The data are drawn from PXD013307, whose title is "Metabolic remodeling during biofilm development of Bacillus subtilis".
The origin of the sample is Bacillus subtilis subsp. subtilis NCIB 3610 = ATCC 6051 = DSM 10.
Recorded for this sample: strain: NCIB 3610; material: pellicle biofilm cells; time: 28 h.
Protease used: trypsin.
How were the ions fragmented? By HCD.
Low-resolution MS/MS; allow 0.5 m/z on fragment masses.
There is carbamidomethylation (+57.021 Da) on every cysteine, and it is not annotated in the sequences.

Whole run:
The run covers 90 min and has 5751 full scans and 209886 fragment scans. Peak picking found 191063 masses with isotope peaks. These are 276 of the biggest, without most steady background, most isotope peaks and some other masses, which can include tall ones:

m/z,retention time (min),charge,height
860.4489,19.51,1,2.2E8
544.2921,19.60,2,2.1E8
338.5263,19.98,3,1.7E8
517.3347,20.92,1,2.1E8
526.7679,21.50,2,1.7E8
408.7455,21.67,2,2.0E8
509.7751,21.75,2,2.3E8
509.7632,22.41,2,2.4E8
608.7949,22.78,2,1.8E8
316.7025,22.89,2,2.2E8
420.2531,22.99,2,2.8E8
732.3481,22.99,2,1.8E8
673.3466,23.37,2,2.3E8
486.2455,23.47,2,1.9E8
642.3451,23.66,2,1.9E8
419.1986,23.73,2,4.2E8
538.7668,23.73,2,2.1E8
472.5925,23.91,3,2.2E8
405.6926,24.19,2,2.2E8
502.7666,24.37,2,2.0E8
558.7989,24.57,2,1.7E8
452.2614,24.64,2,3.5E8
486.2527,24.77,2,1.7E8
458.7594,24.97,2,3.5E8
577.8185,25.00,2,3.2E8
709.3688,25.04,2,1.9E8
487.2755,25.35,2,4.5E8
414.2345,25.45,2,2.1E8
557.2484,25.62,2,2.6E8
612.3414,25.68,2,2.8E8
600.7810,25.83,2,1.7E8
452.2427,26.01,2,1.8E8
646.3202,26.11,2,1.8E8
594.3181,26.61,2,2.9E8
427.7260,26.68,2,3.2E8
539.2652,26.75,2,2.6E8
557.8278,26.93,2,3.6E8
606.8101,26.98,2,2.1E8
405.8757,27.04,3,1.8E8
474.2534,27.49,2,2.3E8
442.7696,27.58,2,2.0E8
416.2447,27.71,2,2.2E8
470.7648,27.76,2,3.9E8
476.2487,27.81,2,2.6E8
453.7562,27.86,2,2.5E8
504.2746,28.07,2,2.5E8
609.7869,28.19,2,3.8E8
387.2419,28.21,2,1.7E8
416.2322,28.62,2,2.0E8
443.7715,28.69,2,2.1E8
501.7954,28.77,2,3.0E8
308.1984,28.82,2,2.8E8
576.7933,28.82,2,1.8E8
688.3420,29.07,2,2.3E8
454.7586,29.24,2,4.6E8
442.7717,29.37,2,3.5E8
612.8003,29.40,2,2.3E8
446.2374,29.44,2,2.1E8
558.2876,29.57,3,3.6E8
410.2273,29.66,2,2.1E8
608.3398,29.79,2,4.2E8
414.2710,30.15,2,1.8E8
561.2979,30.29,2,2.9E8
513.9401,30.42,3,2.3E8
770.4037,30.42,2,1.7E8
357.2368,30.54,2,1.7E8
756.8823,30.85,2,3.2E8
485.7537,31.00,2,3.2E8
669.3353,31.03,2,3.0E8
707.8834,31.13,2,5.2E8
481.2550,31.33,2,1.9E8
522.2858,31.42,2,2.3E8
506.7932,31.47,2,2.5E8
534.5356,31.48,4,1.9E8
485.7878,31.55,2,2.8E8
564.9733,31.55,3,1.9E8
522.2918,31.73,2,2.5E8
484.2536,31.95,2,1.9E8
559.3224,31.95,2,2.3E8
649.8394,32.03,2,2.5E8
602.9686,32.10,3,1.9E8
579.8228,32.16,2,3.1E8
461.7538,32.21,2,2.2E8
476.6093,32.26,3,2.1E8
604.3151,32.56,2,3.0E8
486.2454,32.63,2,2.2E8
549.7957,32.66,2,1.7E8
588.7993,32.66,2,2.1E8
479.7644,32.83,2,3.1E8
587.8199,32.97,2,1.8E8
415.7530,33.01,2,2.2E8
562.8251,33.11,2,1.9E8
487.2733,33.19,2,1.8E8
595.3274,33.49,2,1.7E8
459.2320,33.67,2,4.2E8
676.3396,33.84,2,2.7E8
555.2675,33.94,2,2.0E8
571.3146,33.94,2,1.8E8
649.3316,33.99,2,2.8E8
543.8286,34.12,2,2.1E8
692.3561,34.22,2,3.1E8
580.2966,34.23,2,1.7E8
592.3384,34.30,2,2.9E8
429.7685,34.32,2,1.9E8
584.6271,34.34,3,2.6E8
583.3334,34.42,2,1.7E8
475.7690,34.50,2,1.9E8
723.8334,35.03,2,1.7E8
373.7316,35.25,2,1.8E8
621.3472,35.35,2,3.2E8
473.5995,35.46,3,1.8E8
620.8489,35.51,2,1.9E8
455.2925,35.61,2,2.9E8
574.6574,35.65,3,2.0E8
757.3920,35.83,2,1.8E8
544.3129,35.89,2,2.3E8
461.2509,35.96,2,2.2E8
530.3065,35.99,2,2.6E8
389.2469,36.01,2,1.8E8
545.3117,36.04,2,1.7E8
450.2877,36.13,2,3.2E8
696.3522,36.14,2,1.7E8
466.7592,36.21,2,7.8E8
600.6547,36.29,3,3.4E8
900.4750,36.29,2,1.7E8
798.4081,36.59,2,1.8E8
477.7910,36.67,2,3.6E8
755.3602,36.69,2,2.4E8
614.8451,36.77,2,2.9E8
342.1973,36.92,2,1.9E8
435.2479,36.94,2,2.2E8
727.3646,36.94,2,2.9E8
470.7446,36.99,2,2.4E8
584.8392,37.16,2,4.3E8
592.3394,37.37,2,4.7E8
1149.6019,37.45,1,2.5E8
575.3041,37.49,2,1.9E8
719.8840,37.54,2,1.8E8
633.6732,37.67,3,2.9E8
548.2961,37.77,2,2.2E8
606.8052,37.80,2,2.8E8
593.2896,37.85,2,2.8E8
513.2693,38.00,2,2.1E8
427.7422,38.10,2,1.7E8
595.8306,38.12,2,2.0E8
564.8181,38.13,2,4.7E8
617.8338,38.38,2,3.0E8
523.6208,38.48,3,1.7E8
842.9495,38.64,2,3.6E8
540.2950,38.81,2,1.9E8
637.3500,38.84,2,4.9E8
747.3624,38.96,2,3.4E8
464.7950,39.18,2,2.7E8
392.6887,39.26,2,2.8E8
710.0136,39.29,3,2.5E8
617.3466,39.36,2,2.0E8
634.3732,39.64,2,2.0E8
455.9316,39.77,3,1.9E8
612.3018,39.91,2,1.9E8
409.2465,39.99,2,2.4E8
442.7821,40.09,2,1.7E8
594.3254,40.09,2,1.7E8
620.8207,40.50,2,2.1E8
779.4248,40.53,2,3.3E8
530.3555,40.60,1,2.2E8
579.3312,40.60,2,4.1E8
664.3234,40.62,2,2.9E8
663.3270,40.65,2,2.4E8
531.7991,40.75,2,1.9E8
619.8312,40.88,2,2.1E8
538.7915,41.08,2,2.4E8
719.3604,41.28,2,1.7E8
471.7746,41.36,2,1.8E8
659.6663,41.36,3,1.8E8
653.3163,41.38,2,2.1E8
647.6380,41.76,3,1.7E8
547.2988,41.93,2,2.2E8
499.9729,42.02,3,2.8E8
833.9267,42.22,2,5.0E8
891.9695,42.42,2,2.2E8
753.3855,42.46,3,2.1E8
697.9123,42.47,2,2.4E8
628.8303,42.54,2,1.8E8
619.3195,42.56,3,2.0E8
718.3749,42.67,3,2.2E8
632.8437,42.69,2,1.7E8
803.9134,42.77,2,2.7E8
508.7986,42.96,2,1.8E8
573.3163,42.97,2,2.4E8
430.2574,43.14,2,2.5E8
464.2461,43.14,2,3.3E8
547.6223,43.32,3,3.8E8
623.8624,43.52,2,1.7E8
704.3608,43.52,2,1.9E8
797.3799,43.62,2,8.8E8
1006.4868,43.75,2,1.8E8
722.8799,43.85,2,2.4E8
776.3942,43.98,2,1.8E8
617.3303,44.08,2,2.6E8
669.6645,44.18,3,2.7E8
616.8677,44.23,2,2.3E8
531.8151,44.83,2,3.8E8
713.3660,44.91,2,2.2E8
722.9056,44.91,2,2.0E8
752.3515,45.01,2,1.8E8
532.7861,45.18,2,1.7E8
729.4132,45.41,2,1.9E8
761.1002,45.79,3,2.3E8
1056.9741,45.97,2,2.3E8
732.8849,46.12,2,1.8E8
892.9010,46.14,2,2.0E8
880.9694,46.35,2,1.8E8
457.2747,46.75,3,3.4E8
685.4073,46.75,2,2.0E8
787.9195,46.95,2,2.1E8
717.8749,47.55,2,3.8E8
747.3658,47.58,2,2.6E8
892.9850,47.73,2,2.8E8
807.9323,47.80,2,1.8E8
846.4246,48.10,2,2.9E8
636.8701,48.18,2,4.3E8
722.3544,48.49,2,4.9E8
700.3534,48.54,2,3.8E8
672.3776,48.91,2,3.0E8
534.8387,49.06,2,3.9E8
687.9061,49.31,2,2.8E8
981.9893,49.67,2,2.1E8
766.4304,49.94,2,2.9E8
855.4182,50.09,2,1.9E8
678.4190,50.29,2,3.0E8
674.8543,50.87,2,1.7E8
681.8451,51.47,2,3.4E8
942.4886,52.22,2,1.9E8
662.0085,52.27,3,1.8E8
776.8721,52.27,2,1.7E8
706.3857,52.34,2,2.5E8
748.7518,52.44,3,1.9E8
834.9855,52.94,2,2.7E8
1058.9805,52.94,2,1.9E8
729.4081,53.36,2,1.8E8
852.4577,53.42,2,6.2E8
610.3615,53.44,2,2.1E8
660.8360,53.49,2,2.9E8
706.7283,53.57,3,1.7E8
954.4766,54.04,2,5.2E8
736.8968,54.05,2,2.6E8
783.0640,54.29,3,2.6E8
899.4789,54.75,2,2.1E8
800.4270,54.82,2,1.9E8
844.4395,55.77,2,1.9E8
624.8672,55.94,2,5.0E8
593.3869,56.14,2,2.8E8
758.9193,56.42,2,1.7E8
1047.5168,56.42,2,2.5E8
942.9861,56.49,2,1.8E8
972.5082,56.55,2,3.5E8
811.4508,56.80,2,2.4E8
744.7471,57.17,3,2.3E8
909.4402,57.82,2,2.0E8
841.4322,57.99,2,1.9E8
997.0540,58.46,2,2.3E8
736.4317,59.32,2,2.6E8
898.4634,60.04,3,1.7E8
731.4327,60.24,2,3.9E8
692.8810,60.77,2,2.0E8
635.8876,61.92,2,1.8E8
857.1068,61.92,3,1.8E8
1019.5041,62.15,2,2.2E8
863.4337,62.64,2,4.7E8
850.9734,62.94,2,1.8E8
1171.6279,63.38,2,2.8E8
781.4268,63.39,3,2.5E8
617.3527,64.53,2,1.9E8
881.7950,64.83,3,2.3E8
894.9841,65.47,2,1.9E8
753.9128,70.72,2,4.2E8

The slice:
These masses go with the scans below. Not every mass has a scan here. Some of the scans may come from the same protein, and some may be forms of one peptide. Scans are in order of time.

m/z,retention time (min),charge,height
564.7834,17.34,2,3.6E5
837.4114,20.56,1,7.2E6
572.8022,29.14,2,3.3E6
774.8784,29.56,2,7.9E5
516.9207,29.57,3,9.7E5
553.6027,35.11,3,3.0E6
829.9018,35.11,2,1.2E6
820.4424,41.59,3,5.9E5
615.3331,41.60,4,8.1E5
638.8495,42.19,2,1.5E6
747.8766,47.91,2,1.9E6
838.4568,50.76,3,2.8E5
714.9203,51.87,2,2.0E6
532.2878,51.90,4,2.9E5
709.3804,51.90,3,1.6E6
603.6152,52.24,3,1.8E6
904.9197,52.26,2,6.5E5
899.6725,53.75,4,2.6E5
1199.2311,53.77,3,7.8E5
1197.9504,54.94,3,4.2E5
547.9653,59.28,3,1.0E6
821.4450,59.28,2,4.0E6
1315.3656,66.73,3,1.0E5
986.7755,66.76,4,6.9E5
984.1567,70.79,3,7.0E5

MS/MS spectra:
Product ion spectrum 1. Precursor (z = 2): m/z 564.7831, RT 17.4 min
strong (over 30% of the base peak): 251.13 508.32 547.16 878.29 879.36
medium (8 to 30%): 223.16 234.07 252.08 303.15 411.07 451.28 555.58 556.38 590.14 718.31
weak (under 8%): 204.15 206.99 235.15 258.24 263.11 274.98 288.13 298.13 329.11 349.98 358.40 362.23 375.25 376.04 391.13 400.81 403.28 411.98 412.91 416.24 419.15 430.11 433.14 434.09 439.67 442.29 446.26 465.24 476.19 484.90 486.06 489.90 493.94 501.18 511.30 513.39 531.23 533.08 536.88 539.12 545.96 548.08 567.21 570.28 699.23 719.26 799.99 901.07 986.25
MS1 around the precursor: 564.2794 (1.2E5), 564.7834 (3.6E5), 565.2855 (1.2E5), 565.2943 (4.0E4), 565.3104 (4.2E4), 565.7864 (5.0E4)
First choice: IHCQGSASIR
Match confidence: very strong, 99%
Runners-up: none in contention
Ions assigned: 878.29 y8, 508.32 y9++, 251.13 b2, 879.36 y8 isotope, 234.07 b2-NH3, 223.16 a2, 718.31 y7, 590.14 y6, 411.07 b3, 555.58 precursor-H2O++, 288.13 y2, 719.26 y7 isotope, 375.25 y3, 539.12 b4, 439.67 y8++, 446.26 y4

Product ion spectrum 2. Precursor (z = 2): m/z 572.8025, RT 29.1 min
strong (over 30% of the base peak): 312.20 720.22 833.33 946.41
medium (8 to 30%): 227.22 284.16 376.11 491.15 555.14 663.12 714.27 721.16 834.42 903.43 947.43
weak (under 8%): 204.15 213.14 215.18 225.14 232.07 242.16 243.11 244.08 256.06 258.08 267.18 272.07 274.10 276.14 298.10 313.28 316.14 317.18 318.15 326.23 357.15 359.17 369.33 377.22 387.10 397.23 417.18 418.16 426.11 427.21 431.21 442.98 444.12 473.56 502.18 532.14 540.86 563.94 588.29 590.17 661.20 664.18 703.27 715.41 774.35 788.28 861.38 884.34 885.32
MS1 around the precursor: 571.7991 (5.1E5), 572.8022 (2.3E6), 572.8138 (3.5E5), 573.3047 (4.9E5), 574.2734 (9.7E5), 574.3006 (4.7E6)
First choice: VVILGGDDNSR
Match confidence: very strong, 99%
Runners-up: none in contention
Ions assigned: 720.22 y7, 833.33 y8, 946.41 y9, 312.20 b3, 721.16 y7 isotope, 663.12 y6, 834.42 y8 isotope, 376.11 y3, 491.15 y4, 947.43 y9 isotope, 284.16 a3, 703.27 y7-NH3, 359.17 y3-NH3, 244.08 y2-H2O, 397.23 a4, 664.18 y6 isotope, 377.22 y3 isotope

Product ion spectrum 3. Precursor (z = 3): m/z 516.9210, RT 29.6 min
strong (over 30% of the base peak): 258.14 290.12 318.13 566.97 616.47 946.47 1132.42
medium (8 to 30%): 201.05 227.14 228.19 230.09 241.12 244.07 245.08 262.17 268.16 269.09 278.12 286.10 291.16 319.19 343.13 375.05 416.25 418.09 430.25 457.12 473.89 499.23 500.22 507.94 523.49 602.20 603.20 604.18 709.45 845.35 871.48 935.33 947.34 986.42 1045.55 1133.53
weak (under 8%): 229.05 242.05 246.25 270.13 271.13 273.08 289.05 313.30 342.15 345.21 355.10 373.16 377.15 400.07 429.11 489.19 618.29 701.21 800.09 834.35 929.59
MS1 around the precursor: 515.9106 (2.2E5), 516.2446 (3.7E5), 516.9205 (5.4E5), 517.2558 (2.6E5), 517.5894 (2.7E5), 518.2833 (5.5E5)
First choice: MWVSVTSRPNEDK
Match confidence: very strong, 99%
Runners-up: none in contention
Ions assigned: 290.12 a2, 616.47 y11++, 566.97 y10++, 318.13 b2, 946.47 y8, 1132.42 y10, 709.45 y12++, 262.17 y2, 523.49 y9++, 245.08 y2-NH3, 473.89 y8++, 1133.53 y10 isotope, 845.35 y7, 603.20 b5, 1045.55 y9, 947.34 y8 isotope, 602.20 y5, 373.16 y3-H2O

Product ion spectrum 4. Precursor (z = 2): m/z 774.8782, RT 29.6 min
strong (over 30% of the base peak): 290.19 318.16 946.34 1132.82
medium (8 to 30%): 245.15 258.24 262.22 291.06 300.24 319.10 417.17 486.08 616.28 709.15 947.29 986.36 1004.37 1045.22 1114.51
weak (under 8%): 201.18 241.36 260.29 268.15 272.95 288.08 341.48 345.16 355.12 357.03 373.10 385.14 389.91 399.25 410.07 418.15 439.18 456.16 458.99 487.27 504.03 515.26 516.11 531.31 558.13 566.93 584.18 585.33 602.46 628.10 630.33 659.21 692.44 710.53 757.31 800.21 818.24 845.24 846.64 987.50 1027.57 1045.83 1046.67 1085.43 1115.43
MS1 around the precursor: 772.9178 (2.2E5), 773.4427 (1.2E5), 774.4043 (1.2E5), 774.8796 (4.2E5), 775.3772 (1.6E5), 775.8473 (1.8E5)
The same neutral mass as scan 3, at another charge and at about the same time. Recurring here: scan 3's b2, y2, y5, y8, y10, y10++ and y11++.
First choice: MWVSVTSRPNEDK
Match confidence: very strong, 99%
Runners-up: none in contention
Ions assigned: 290.19 a2, 318.16 b2, 1132.82 y10, 946.34 y8, 417.17 b3, 616.28 y11++, 486.08 b4-H2O, 1114.51 y10-H2O, 245.15 y2-NH3, 947.29 y8 isotope, 300.24 b2-H2O, 262.22 y2, 602.46 y5, 566.93 y10++, 1115.43 y10-H2O isotope, 418.15 b3 isotope, 373.10 y3-H2O, 584.18 y5-H2O, 399.25 b3-H2O

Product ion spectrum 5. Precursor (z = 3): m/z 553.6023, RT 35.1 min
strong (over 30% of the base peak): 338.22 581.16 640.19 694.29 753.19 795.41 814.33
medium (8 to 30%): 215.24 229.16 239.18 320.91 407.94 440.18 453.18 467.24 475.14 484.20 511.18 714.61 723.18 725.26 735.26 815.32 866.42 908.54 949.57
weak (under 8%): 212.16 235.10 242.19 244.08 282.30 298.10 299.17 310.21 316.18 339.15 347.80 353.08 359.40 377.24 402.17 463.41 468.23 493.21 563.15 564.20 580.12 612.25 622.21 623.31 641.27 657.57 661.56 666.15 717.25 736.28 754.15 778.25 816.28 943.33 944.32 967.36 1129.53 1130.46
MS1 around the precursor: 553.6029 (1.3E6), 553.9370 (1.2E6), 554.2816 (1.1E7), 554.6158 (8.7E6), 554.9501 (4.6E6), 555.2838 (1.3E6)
First choice: TLNNSWEPHIYER
Match confidence: strong, 90%
Runners-up: none in contention
Ions assigned: 814.33 y6, 407.94 y6++, 815.32 y6 isotope, 215.24 b2, 467.24 y3, 723.18 y11++, 943.33 y7, 468.23 y3 isotope, 717.25 y5, 1129.53 y8

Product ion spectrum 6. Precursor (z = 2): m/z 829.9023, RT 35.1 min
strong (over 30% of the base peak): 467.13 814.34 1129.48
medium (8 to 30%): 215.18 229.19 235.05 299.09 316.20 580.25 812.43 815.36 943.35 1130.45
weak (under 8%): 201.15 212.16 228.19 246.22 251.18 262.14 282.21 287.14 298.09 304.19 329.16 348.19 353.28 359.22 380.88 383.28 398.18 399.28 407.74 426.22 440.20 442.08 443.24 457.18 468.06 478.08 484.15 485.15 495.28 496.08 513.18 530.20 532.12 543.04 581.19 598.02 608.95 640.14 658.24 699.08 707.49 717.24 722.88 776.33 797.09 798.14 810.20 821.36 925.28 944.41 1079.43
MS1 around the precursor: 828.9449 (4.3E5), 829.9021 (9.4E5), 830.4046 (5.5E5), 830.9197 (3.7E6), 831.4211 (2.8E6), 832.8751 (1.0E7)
Same neutral mass as scan 5, at another charge and at about the same time. Shared peaks include scan 5's b2, y3, y5, y6, y7 and y8.
First choice: TLNNSWEPHIYER
Match confidence: very strong, 99%
Runners-up: none in contention
Ions assigned: 814.34 y6, 467.13 y3, 1129.48 y8, 815.36 y6 isotope, 943.35 y7, 215.18 b2, 580.25 y4, 1130.45 y8 isotope, 304.19 y2, 944.41 y7 isotope, 717.24 y5, 468.06 y3 isotope, 329.16 b3, 443.24 b4, 530.20 b5, 513.18 b5-NH3, 1079.43 b9, 581.19 y4 isotope, 426.22 b4-NH3, 287.14 y2-NH3

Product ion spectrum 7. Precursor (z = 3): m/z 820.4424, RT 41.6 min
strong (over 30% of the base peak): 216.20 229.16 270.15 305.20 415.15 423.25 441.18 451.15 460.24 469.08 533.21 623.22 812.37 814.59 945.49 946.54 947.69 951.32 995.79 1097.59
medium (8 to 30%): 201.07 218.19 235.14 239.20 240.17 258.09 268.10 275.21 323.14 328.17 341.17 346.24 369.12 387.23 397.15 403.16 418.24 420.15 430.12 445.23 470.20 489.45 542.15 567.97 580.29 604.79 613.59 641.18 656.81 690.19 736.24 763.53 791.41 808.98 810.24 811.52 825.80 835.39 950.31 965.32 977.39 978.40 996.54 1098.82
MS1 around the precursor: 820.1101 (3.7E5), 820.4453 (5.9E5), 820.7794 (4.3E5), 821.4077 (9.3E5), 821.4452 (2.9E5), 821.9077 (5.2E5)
First choice: ETTHPATAPAVTAQHPGIFILSAK picked at isotope +1
Match confidence: strong, 90%
Runners-up: none in contention
Ions assigned: 945.49 y9, 946.54 y9 isotope, 305.20 y3, 469.08 b4, 451.15 b4-H2O, 995.79 y20++, 235.14 b4++, 641.18 y12++, 580.29 b12-H2O++, 977.39 b10, 791.41 y7, 201.07 y2-NH3, 218.19 y2, 489.45 b10++, 418.24 y4, 978.40 b10 isotope

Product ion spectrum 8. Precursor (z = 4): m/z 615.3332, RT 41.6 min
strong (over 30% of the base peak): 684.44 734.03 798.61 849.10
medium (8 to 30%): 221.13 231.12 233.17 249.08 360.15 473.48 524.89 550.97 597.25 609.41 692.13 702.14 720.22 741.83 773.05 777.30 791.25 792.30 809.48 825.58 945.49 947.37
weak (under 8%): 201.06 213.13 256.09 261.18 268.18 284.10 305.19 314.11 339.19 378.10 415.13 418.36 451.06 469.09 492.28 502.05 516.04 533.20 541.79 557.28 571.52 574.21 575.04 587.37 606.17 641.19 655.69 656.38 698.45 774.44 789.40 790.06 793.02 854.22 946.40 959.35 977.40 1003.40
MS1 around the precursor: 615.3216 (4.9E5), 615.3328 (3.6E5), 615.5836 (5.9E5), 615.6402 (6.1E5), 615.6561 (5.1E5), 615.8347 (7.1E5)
First choice: ETTHPATAPAVTAQHPGIFILSAK
Match confidence: very strong, 99%
Runners-up: none in contention
Ions assigned: 231.12 b2, 741.83 y14++ or b22-H2O+++, 692.13 y13++, 945.49 y9, 809.48 b8, 791.25 b8-H2O or y7, 777.30 y15++ or y23+++, 825.58 y16++ or b17-H2O++, 947.37 y19++, 720.22 b7-H2O, 473.48 y9++, 946.40 y9 isotope, 469.09 b4, 977.40 b10, 305.19 y3, 418.36 y4, 959.35 b10-H2O, 774.44 y7-NH3, 314.11 b3-H2O, 213.13 b2-H2O

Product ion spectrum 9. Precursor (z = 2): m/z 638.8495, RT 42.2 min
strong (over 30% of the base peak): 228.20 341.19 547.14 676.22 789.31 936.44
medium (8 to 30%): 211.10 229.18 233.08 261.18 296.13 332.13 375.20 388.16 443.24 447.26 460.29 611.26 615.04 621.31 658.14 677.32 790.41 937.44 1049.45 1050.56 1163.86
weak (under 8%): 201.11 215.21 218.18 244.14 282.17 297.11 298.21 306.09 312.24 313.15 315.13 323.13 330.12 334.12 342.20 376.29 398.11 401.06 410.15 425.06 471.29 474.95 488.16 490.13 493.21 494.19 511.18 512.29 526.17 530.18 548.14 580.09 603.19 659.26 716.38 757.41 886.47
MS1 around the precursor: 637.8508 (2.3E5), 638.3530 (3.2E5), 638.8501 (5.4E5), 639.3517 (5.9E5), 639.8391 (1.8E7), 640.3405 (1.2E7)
First choice: LNLFIEGGTNAK
Match confidence: very strong, 99%
Runners-up: none in contention
Ions assigned: 228.20 b2, 789.31 y8, 676.22 y7, 341.19 b3, 547.14 y6, 936.44 y9, 1049.45 y10, 211.10 b2-NH3, 937.44 y9 isotope, 790.41 y8 isotope, 332.13 y3, 677.32 y7 isotope, 1050.56 y10 isotope, 490.13 y5, 488.16 b4, 201.11 y2-NH3, 471.29 b4-NH3, 313.15 a3, 218.18 y2, 548.14 y6 isotope, 315.13 y3-NH3, 530.18 y6-NH3, 323.13 b3-H2O

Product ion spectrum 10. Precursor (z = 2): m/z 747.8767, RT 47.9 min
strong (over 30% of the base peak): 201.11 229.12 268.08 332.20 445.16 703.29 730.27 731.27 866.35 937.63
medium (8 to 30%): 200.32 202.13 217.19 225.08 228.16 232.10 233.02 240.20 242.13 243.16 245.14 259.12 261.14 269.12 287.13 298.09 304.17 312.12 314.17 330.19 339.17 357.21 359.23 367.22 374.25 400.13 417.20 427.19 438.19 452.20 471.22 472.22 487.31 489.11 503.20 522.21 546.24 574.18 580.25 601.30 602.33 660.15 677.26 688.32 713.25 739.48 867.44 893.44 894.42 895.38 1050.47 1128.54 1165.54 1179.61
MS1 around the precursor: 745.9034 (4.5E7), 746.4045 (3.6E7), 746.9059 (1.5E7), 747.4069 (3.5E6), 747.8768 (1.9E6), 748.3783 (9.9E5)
First choice: DLTDIAYTLQEGR
Match confidence: very strong, 99%
Runners-up: none in contention
Ions assigned: 937.63 y8, 201.11 a2, 445.16 b4, 866.35 y7, 229.12 b2, 703.29 y6, 417.20 a4, 602.33 y5, 330.19 b3, 1050.47 y9, 232.10 y2, 427.19 b4-H2O, 312.12 b3-H2O, 867.44 y7 isotope, 489.11 y4, 1165.54 y10, 472.22 y4-NH3, 471.22 y4-H2O, 893.44 b8

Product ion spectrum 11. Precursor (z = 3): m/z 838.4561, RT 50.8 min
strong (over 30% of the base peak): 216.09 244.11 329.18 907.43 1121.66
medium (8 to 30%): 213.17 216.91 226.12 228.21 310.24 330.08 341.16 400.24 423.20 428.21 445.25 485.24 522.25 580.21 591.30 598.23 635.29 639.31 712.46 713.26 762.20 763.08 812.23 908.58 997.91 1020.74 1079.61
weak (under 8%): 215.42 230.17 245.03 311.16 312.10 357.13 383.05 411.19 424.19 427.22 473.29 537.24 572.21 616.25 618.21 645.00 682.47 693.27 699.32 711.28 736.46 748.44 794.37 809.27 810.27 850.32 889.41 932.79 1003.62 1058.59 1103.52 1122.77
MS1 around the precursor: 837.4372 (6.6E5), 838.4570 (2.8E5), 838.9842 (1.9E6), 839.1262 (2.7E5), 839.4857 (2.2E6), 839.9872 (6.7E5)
First choice: RAGISSFGIGGVNAHVVIEEYIPK
Match confidence: very strong, 99%
Runners-up: none in contention
Ions assigned: 244.11 y2, 812.23 b17++, 997.91 b20++, 713.26 b15++, 762.20 b16++, 228.21 b2, 226.12 y2-H2O, 485.24 b5, 635.29 b14-H2O++, 580.21 y16+++, 445.25 b9++, 1003.62 b11, 357.13 y3, 889.41 b9, 572.21 b6, 1058.59 y20++

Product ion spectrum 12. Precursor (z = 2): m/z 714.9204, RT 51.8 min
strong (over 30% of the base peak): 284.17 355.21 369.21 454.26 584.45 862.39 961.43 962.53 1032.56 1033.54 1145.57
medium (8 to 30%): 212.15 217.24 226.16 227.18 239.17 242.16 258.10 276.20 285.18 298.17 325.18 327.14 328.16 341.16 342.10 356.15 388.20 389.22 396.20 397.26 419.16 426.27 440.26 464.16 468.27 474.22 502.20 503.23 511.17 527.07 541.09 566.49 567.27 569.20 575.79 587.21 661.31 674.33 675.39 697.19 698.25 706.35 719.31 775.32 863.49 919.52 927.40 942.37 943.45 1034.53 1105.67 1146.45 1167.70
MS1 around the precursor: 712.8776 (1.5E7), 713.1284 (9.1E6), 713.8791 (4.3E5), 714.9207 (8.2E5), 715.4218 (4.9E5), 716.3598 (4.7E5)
First choice: LGIIAVSTGDLLEK
Match confidence: very strong, 99%
Runners-up: none in contention
Ions assigned: 1032.56 y10, 284.17 b3, 862.39 y8, 961.43 y9, 1145.57 y11, 1033.54 y10 isotope, 369.21 a4, 962.53 y9 isotope, 388.20 y7++, 863.49 y8 isotope, 775.32 y7, 502.20 y4, 468.27 b5, 927.40 b10, 674.33 y6, 389.22 y3, 440.26 a5, 1146.45 y11 isotope, 397.26 b4, 276.20 y2, 258.10 y2-H2O, 675.39 y6 isotope

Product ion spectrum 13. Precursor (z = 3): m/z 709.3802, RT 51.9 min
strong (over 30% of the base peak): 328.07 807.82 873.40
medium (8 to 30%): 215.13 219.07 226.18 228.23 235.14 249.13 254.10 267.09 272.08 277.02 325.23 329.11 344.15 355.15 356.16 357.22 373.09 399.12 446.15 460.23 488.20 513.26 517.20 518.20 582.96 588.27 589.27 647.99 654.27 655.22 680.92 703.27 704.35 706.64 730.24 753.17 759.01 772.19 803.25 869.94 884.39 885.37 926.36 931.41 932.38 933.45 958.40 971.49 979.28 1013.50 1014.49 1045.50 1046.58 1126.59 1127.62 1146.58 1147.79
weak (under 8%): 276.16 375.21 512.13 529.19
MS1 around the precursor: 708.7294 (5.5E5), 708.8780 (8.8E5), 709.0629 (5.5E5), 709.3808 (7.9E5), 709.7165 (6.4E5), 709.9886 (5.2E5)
First choice: GKPVMPGVAYLEMVHAAVTR
Match confidence: very strong, 99%
Runners-up: none in contention
Ions assigned: 807.82 y15++, 328.07 y6++, 873.40 y16++, 654.27 y6, 517.20 y5, 1013.50 y9, 680.92 y12++, 884.39 y8, 446.15 y4, 655.22 y6 isotope, 1014.49 y9 isotope, 1126.59 y10, 753.17 y7, 759.01 y14++, 513.26 b5, 357.22 y3-H2O, 885.37 y8 isotope, 730.24 y13++, 276.16 y2, 375.21 y3

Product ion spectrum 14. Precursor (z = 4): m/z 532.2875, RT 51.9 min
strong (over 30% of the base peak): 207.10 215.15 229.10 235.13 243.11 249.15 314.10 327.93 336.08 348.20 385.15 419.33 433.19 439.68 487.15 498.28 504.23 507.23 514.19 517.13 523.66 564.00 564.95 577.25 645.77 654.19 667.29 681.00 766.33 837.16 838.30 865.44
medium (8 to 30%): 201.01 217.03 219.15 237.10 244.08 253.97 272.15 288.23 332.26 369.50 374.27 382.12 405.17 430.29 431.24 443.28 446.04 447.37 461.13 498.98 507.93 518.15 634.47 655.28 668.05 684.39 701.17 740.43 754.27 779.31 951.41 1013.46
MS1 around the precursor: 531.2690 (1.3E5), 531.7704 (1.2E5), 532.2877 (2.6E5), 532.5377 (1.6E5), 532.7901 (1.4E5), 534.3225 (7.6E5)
The same neutral mass as scan 13, in a different charge state and at about the same time. Shared peaks include scan 13's y4, y5, y6, y9 and y12++.
First choice: GKPVMPGVAYLEMVHAAVTR
Match confidence: strong, 90%
Runners-up: none in contention
Ions assigned: 645.77 y11++, 564.00 y10++, 681.00 y12++, 654.19 y6, 419.33 b9++, 517.13 y5, 667.29 b7, 837.16 b9, 766.33 b8, 446.04 y4, 1013.46 y9, 382.12 b4, 655.28 y6 isotope

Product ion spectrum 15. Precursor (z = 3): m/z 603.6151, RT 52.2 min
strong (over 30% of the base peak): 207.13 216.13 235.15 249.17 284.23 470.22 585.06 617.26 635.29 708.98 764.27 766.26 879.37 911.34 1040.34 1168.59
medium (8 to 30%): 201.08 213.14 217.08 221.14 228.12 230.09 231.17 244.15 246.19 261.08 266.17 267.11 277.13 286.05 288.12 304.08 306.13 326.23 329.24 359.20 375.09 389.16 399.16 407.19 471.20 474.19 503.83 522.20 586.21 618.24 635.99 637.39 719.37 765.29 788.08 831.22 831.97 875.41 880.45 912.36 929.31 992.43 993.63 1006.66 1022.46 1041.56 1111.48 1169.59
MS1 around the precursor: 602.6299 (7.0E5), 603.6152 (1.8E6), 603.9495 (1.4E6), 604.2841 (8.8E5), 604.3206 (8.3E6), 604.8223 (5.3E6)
First choice: FSSAFTGAEFFFADHK
Match confidence: very strong, 99%
Runners-up: none in contention
Ions assigned: 207.13 a2, 284.23 y2, 764.27 y6, 617.26 y5, 1168.59 y10, 911.34 y7, 470.22 y4, 585.06 y10++, 235.15 b2, 708.98 y12++, 635.29 y11++, 1040.34 y8, 304.08 b3-H2O, 788.08 y14++, 1169.59 y10 isotope, 618.24 y5 isotope, 399.16 y3, 912.36 y7 isotope, 266.17 y2-H2O, 765.29 y6 isotope, 1111.48 y9, 375.09 b4-H2O, 522.20 b5-H2O, 471.20 y4 isotope

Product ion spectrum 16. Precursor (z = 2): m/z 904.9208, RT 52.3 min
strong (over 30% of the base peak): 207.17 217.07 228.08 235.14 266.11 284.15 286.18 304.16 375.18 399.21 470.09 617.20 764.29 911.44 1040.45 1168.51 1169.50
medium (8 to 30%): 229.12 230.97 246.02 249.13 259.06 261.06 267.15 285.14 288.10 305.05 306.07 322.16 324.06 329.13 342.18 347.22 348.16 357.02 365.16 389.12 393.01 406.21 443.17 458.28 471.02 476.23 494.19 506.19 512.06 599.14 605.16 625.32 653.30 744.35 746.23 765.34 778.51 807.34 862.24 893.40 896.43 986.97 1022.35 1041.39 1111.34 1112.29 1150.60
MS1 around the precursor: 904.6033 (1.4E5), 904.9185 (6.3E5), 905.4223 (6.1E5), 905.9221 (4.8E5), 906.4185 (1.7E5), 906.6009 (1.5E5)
Same neutral mass as scan 15, at another charge and at about the same time. Shared peaks include scan 15's y3, y4, y5, y6, y7, y8, y9 and y10.
First choice: FSSAFTGAEFFFADHK
Match confidence: very strong, 98%
Runners-up: none in contention
Ions assigned: 1168.51 y10, 284.15 y2, 304.16 b3-H2O, 617.20 y5, 375.18 b4-H2O, 470.09 y4, 764.29 y6, 1040.45 y8, 235.14 b2, 1169.50 y10 isotope, 911.44 y7, 217.07 b2-H2O, 207.17 a2, 266.11 y2-H2O, 399.21 y3, 322.16 b3, 365.16 a4, 393.01 b4, 1111.34 y9, 471.02 y4 isotope, 744.35 y13++, 765.34 y6 isotope, 893.40 y7-H2O, 1150.60 y10-H2O, 1112.29 y9 isotope, 1041.39 y8 isotope

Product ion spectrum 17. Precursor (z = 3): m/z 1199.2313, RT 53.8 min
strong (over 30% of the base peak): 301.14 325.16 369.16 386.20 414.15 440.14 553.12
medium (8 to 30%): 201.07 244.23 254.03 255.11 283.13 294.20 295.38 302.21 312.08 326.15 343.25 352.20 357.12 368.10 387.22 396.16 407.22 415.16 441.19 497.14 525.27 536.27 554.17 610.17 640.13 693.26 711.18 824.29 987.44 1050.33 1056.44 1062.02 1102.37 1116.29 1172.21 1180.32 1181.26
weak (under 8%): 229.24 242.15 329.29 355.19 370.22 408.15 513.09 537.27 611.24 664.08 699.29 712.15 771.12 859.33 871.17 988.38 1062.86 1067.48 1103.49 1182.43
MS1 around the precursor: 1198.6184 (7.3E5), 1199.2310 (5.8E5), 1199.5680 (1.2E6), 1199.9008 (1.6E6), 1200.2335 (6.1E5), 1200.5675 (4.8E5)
First choice: GAGDIPVQDISALQDQCSLSTLSHDQCYELFK
Match confidence: strong, 90%
Runners-up: none in contention
Ions assigned: 301.14 b4, 386.20 a5, 414.15 b5, 294.20 y2, 536.27 y4, 407.22 y3, 1180.32 y19++ or y31+++, 415.16 b5 isotope, 1116.29 y18++, 1102.37 y8, 987.44 y7, 396.16 b5-H2O, 283.13 b4-H2O, 859.33 y6, 1103.49 y8 isotope, 699.29 y5, 771.12 y12++, 988.38 y7 isotope, 537.27 y4 isotope, 408.15 y3 isotope

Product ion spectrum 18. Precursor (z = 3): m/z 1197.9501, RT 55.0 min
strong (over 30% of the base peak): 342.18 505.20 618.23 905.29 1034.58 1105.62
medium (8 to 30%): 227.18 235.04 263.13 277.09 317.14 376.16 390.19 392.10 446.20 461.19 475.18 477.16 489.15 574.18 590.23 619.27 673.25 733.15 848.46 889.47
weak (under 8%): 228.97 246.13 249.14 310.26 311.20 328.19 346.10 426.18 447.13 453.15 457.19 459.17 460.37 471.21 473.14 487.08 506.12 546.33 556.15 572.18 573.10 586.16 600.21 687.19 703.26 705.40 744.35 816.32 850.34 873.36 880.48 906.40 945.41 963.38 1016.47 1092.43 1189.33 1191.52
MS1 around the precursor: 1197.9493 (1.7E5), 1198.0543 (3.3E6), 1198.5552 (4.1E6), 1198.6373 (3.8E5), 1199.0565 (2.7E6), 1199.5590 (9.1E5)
First choice: LLEEGIQPPDGPTSLGNSKATLNGALLM[+15.9949]APIWDR[+0.9840]
Match confidence: weak, 40%
Runners-up: none in contention
Ions assigned: 905.29 y7, 227.18 b2, 590.23 y4, 477.16 y3, 906.40 y7 isotope, 572.18 y4-H2O, 1092.43 b10, 453.15 y7++, 459.17 y3-H2O, 880.48 b8

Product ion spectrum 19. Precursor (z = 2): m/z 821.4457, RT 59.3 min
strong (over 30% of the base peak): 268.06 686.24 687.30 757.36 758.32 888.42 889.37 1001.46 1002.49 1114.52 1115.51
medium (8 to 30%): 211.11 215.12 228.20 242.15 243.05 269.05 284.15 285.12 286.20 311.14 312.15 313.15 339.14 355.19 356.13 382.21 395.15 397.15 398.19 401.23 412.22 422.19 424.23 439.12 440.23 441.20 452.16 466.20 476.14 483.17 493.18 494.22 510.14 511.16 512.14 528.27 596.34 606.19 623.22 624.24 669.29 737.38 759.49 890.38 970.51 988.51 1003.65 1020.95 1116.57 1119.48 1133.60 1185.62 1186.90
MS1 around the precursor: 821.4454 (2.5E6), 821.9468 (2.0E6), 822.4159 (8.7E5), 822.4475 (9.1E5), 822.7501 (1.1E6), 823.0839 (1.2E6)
First choice: ATLNGALLMAPIWDR
Match confidence: very strong, 99%
Runners-up: none in contention
Ions assigned: 888.42 y7, 686.24 y5, 757.36 y6, 1001.46 y8, 1114.52 y9, 268.06 b3-H2O, 511.16 b6-NH3, 440.23 b5-NH3, 510.14 b6-H2O, 624.24 b7-NH3, 439.12 b5-H2O, 623.22 b7-H2O, 476.14 y3, 669.29 y5-NH3, 1185.62 y10, 528.27 b6, 382.21 b4-H2O, 737.38 b8-NH3

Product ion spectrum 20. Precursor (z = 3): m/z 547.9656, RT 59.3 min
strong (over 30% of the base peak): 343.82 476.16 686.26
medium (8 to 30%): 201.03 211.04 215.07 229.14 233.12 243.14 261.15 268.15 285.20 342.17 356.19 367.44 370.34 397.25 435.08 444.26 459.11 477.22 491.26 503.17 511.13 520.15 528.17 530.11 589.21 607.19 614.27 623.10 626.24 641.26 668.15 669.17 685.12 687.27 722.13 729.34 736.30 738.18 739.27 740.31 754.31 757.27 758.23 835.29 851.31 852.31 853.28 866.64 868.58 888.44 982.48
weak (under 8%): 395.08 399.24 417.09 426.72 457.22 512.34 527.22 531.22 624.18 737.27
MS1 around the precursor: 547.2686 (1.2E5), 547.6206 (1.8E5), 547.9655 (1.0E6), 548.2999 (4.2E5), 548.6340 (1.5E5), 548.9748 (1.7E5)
Same neutral mass as scan 19, at another charge and at about the same time. Recurring here: that scan's b6, y3, y5, y6 and y7.
First choice: ATLNGALLMAPIWDR
Match confidence: very strong, 99%
Runners-up: none in contention
Ions assigned: 686.26 y5, 343.82 y5++, 476.16 y3, 757.27 y6, 687.27 y5 isotope, 888.44 y7, 739.27 y6-H2O, 754.31 b8, 477.22 y3 isotope, 589.21 y4, 641.26 b7, 528.17 b6, 758.23 y6 isotope, 459.11 y3-NH3, 511.13 b6-NH3, 457.22 b5, 527.22 b11++

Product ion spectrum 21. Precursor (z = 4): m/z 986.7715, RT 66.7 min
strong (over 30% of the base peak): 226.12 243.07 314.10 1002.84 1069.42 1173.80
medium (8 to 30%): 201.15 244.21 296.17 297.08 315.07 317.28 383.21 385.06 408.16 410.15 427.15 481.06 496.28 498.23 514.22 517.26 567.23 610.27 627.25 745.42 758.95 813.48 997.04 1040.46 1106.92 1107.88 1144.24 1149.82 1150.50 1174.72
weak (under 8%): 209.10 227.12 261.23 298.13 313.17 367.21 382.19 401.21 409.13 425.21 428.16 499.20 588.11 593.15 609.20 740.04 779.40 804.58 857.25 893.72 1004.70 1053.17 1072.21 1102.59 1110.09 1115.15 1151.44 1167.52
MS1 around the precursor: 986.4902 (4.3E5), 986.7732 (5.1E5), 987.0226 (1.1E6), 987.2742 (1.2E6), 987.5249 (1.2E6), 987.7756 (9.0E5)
First choice: NQALAELSLPAGVTHTLNEFVLHPSMADSALQASIGLK
Match confidence: strong, 90%
Runners-up: none in contention
Ions assigned: 243.07 b2, 314.10 b3, 1173.80 y12, 226.12 b2-NH3, 297.08 b3-NH3, 1174.72 y12 isotope, 427.15 b4, 1106.92 y32+++, 1149.82 y33+++, 498.23 b5, 317.28 y3, 627.25 b6, 610.27 b6-NH3, 410.15 b4-NH3, 296.17 b3-H2O, 517.26 y5, 428.16 b4 isotope, 609.20 b6-H2O, 1102.59 y11

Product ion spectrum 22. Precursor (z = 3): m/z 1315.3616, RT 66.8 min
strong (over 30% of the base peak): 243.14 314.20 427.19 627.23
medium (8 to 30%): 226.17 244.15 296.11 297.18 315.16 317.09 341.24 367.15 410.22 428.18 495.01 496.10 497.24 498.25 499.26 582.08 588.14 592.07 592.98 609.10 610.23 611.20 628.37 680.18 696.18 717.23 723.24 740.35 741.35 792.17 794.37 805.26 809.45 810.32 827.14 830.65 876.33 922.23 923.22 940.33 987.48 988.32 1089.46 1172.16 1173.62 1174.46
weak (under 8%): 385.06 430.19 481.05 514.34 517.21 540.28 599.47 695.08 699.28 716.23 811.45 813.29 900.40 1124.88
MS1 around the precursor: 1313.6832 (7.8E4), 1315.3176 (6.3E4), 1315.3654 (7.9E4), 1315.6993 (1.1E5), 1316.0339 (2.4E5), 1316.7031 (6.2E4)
Same neutral mass as scan 21, at another charge and at about the same time. Shared peaks include scan 21's b2, b3, b4, b5, b6, y3, y5 and y12.
First choice: NQALAELSLPAGVTHTLNEFVLHPSMADSALQASIGLK
Match confidence: strong, 90%
Runners-up: none in contention
Ions assigned: 314.20 b3, 243.14 b2, 627.23 b6, 427.19 b4, 740.35 b7, 610.23 b6-NH3, 987.48 y10, 498.25 b5, 628.37 b6 isotope, 1173.62 y12, 428.18 b4 isotope, 741.35 b7 isotope, 1174.46 y12 isotope, 317.09 y3, 296.11 b3-H2O, 517.21 y5, 430.19 y4, 900.40 y9, 813.29 y16++

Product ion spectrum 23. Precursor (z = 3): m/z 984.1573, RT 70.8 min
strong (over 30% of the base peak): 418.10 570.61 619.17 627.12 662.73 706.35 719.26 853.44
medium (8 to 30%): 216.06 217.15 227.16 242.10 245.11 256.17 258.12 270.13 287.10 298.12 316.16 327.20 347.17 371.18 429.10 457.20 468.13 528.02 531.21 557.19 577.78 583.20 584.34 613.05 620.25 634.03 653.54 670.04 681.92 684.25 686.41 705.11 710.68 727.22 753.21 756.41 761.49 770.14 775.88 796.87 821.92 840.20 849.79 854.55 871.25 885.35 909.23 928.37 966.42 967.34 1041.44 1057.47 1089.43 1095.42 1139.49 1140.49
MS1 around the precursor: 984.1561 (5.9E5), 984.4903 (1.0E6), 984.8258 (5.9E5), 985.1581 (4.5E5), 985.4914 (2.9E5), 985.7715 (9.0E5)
First choice: LNSGDEQLSLPFALQELEIFSPCTNK
Match confidence: weak, 60%
Runners-up: none in contention
Ions assigned: 619.17 y5, 706.35 y6, 853.44 y7, 287.10 a3, 966.42 y8, 620.25 y5 isotope, 727.22 b7-NH3, 928.37 b17++, 1095.42 y9, 967.34 y8 isotope, 298.12 b3-NH3, 1057.47 b10, 854.55 y7 isotope

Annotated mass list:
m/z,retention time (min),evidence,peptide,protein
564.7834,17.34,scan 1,IHCQGSASIR,pksN
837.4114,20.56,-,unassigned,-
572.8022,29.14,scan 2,VVILGGDDNSR,pksN
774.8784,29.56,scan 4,MWVSVTSRPNEDK,pksN
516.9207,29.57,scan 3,MWVSVTSRPNEDK,pksN
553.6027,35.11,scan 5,TLNNSWEPHIYER,pksN
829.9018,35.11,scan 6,TLNNSWEPHIYER,pksN
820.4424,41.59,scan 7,ETTHPATAPAVTAQHPGIFILSAK picked at isotope +1,pksN
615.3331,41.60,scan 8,ETTHPATAPAVTAQHPGIFILSAK,pksN
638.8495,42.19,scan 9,LNLFIEGGTNAK,pksN
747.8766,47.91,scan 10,DLTDIAYTLQEGR,pksN
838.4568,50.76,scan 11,RAGISSFGIGGVNAHVVIEEYIPK,pksN
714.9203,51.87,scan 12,LGIIAVSTGDLLEK,pksN
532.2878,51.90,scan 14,GKPVMPGVAYLEMVHAAVTR,pksN
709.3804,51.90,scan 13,GKPVMPGVAYLEMVHAAVTR,pksN
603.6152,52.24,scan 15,FSSAFTGAEFFFADHK,pksN
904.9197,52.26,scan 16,FSSAFTGAEFFFADHK,pksN
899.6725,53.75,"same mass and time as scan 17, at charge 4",GAGDIPVQDISALQDQCSLSTLSHDQCYELFK,pksN
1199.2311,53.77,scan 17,GAGDIPVQDISALQDQCSLSTLSHDQCYELFK,pksN
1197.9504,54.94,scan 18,LLEEGIQPPDGPTSLGNSKATLNGALLM[+15.9949]APIWDR[+0.9840] (only a guess),"pksN, if the peptide is right"
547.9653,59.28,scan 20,ATLNGALLMAPIWDR,pksN
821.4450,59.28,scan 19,ATLNGALLMAPIWDR,pksN
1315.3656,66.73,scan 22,NQALAELSLPAGVTHTLNEFVLHPSMADSALQASIGLK,pksN
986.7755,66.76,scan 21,NQALAELSLPAGVTHTLNEFVLHPSMADSALQASIGLK,pksN
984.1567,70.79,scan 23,LNSGDEQLSLPFALQELEIFSPCTNK (uncertain),"pksN, if the peptide is right"

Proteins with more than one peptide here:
- Scans 1, 2, 3, 4, 5, 6, 7, 8, 9, 10, 11, 12, 13, 14, 15, 16, 17, 19, 20, 21 and 22: 14 peptides of Polyketide synthase PksN (pksN, O31782). These scans cover residues 4492-4539, 4564-4576, 4583-4608, 4632-4644, 4721-4736, 4739-4758, 4817-4858, 4879-4916, 4943-4955, 5000-5014 and 5029-5039 of its 5488 residues. Scans 18 and 23 may belong here too.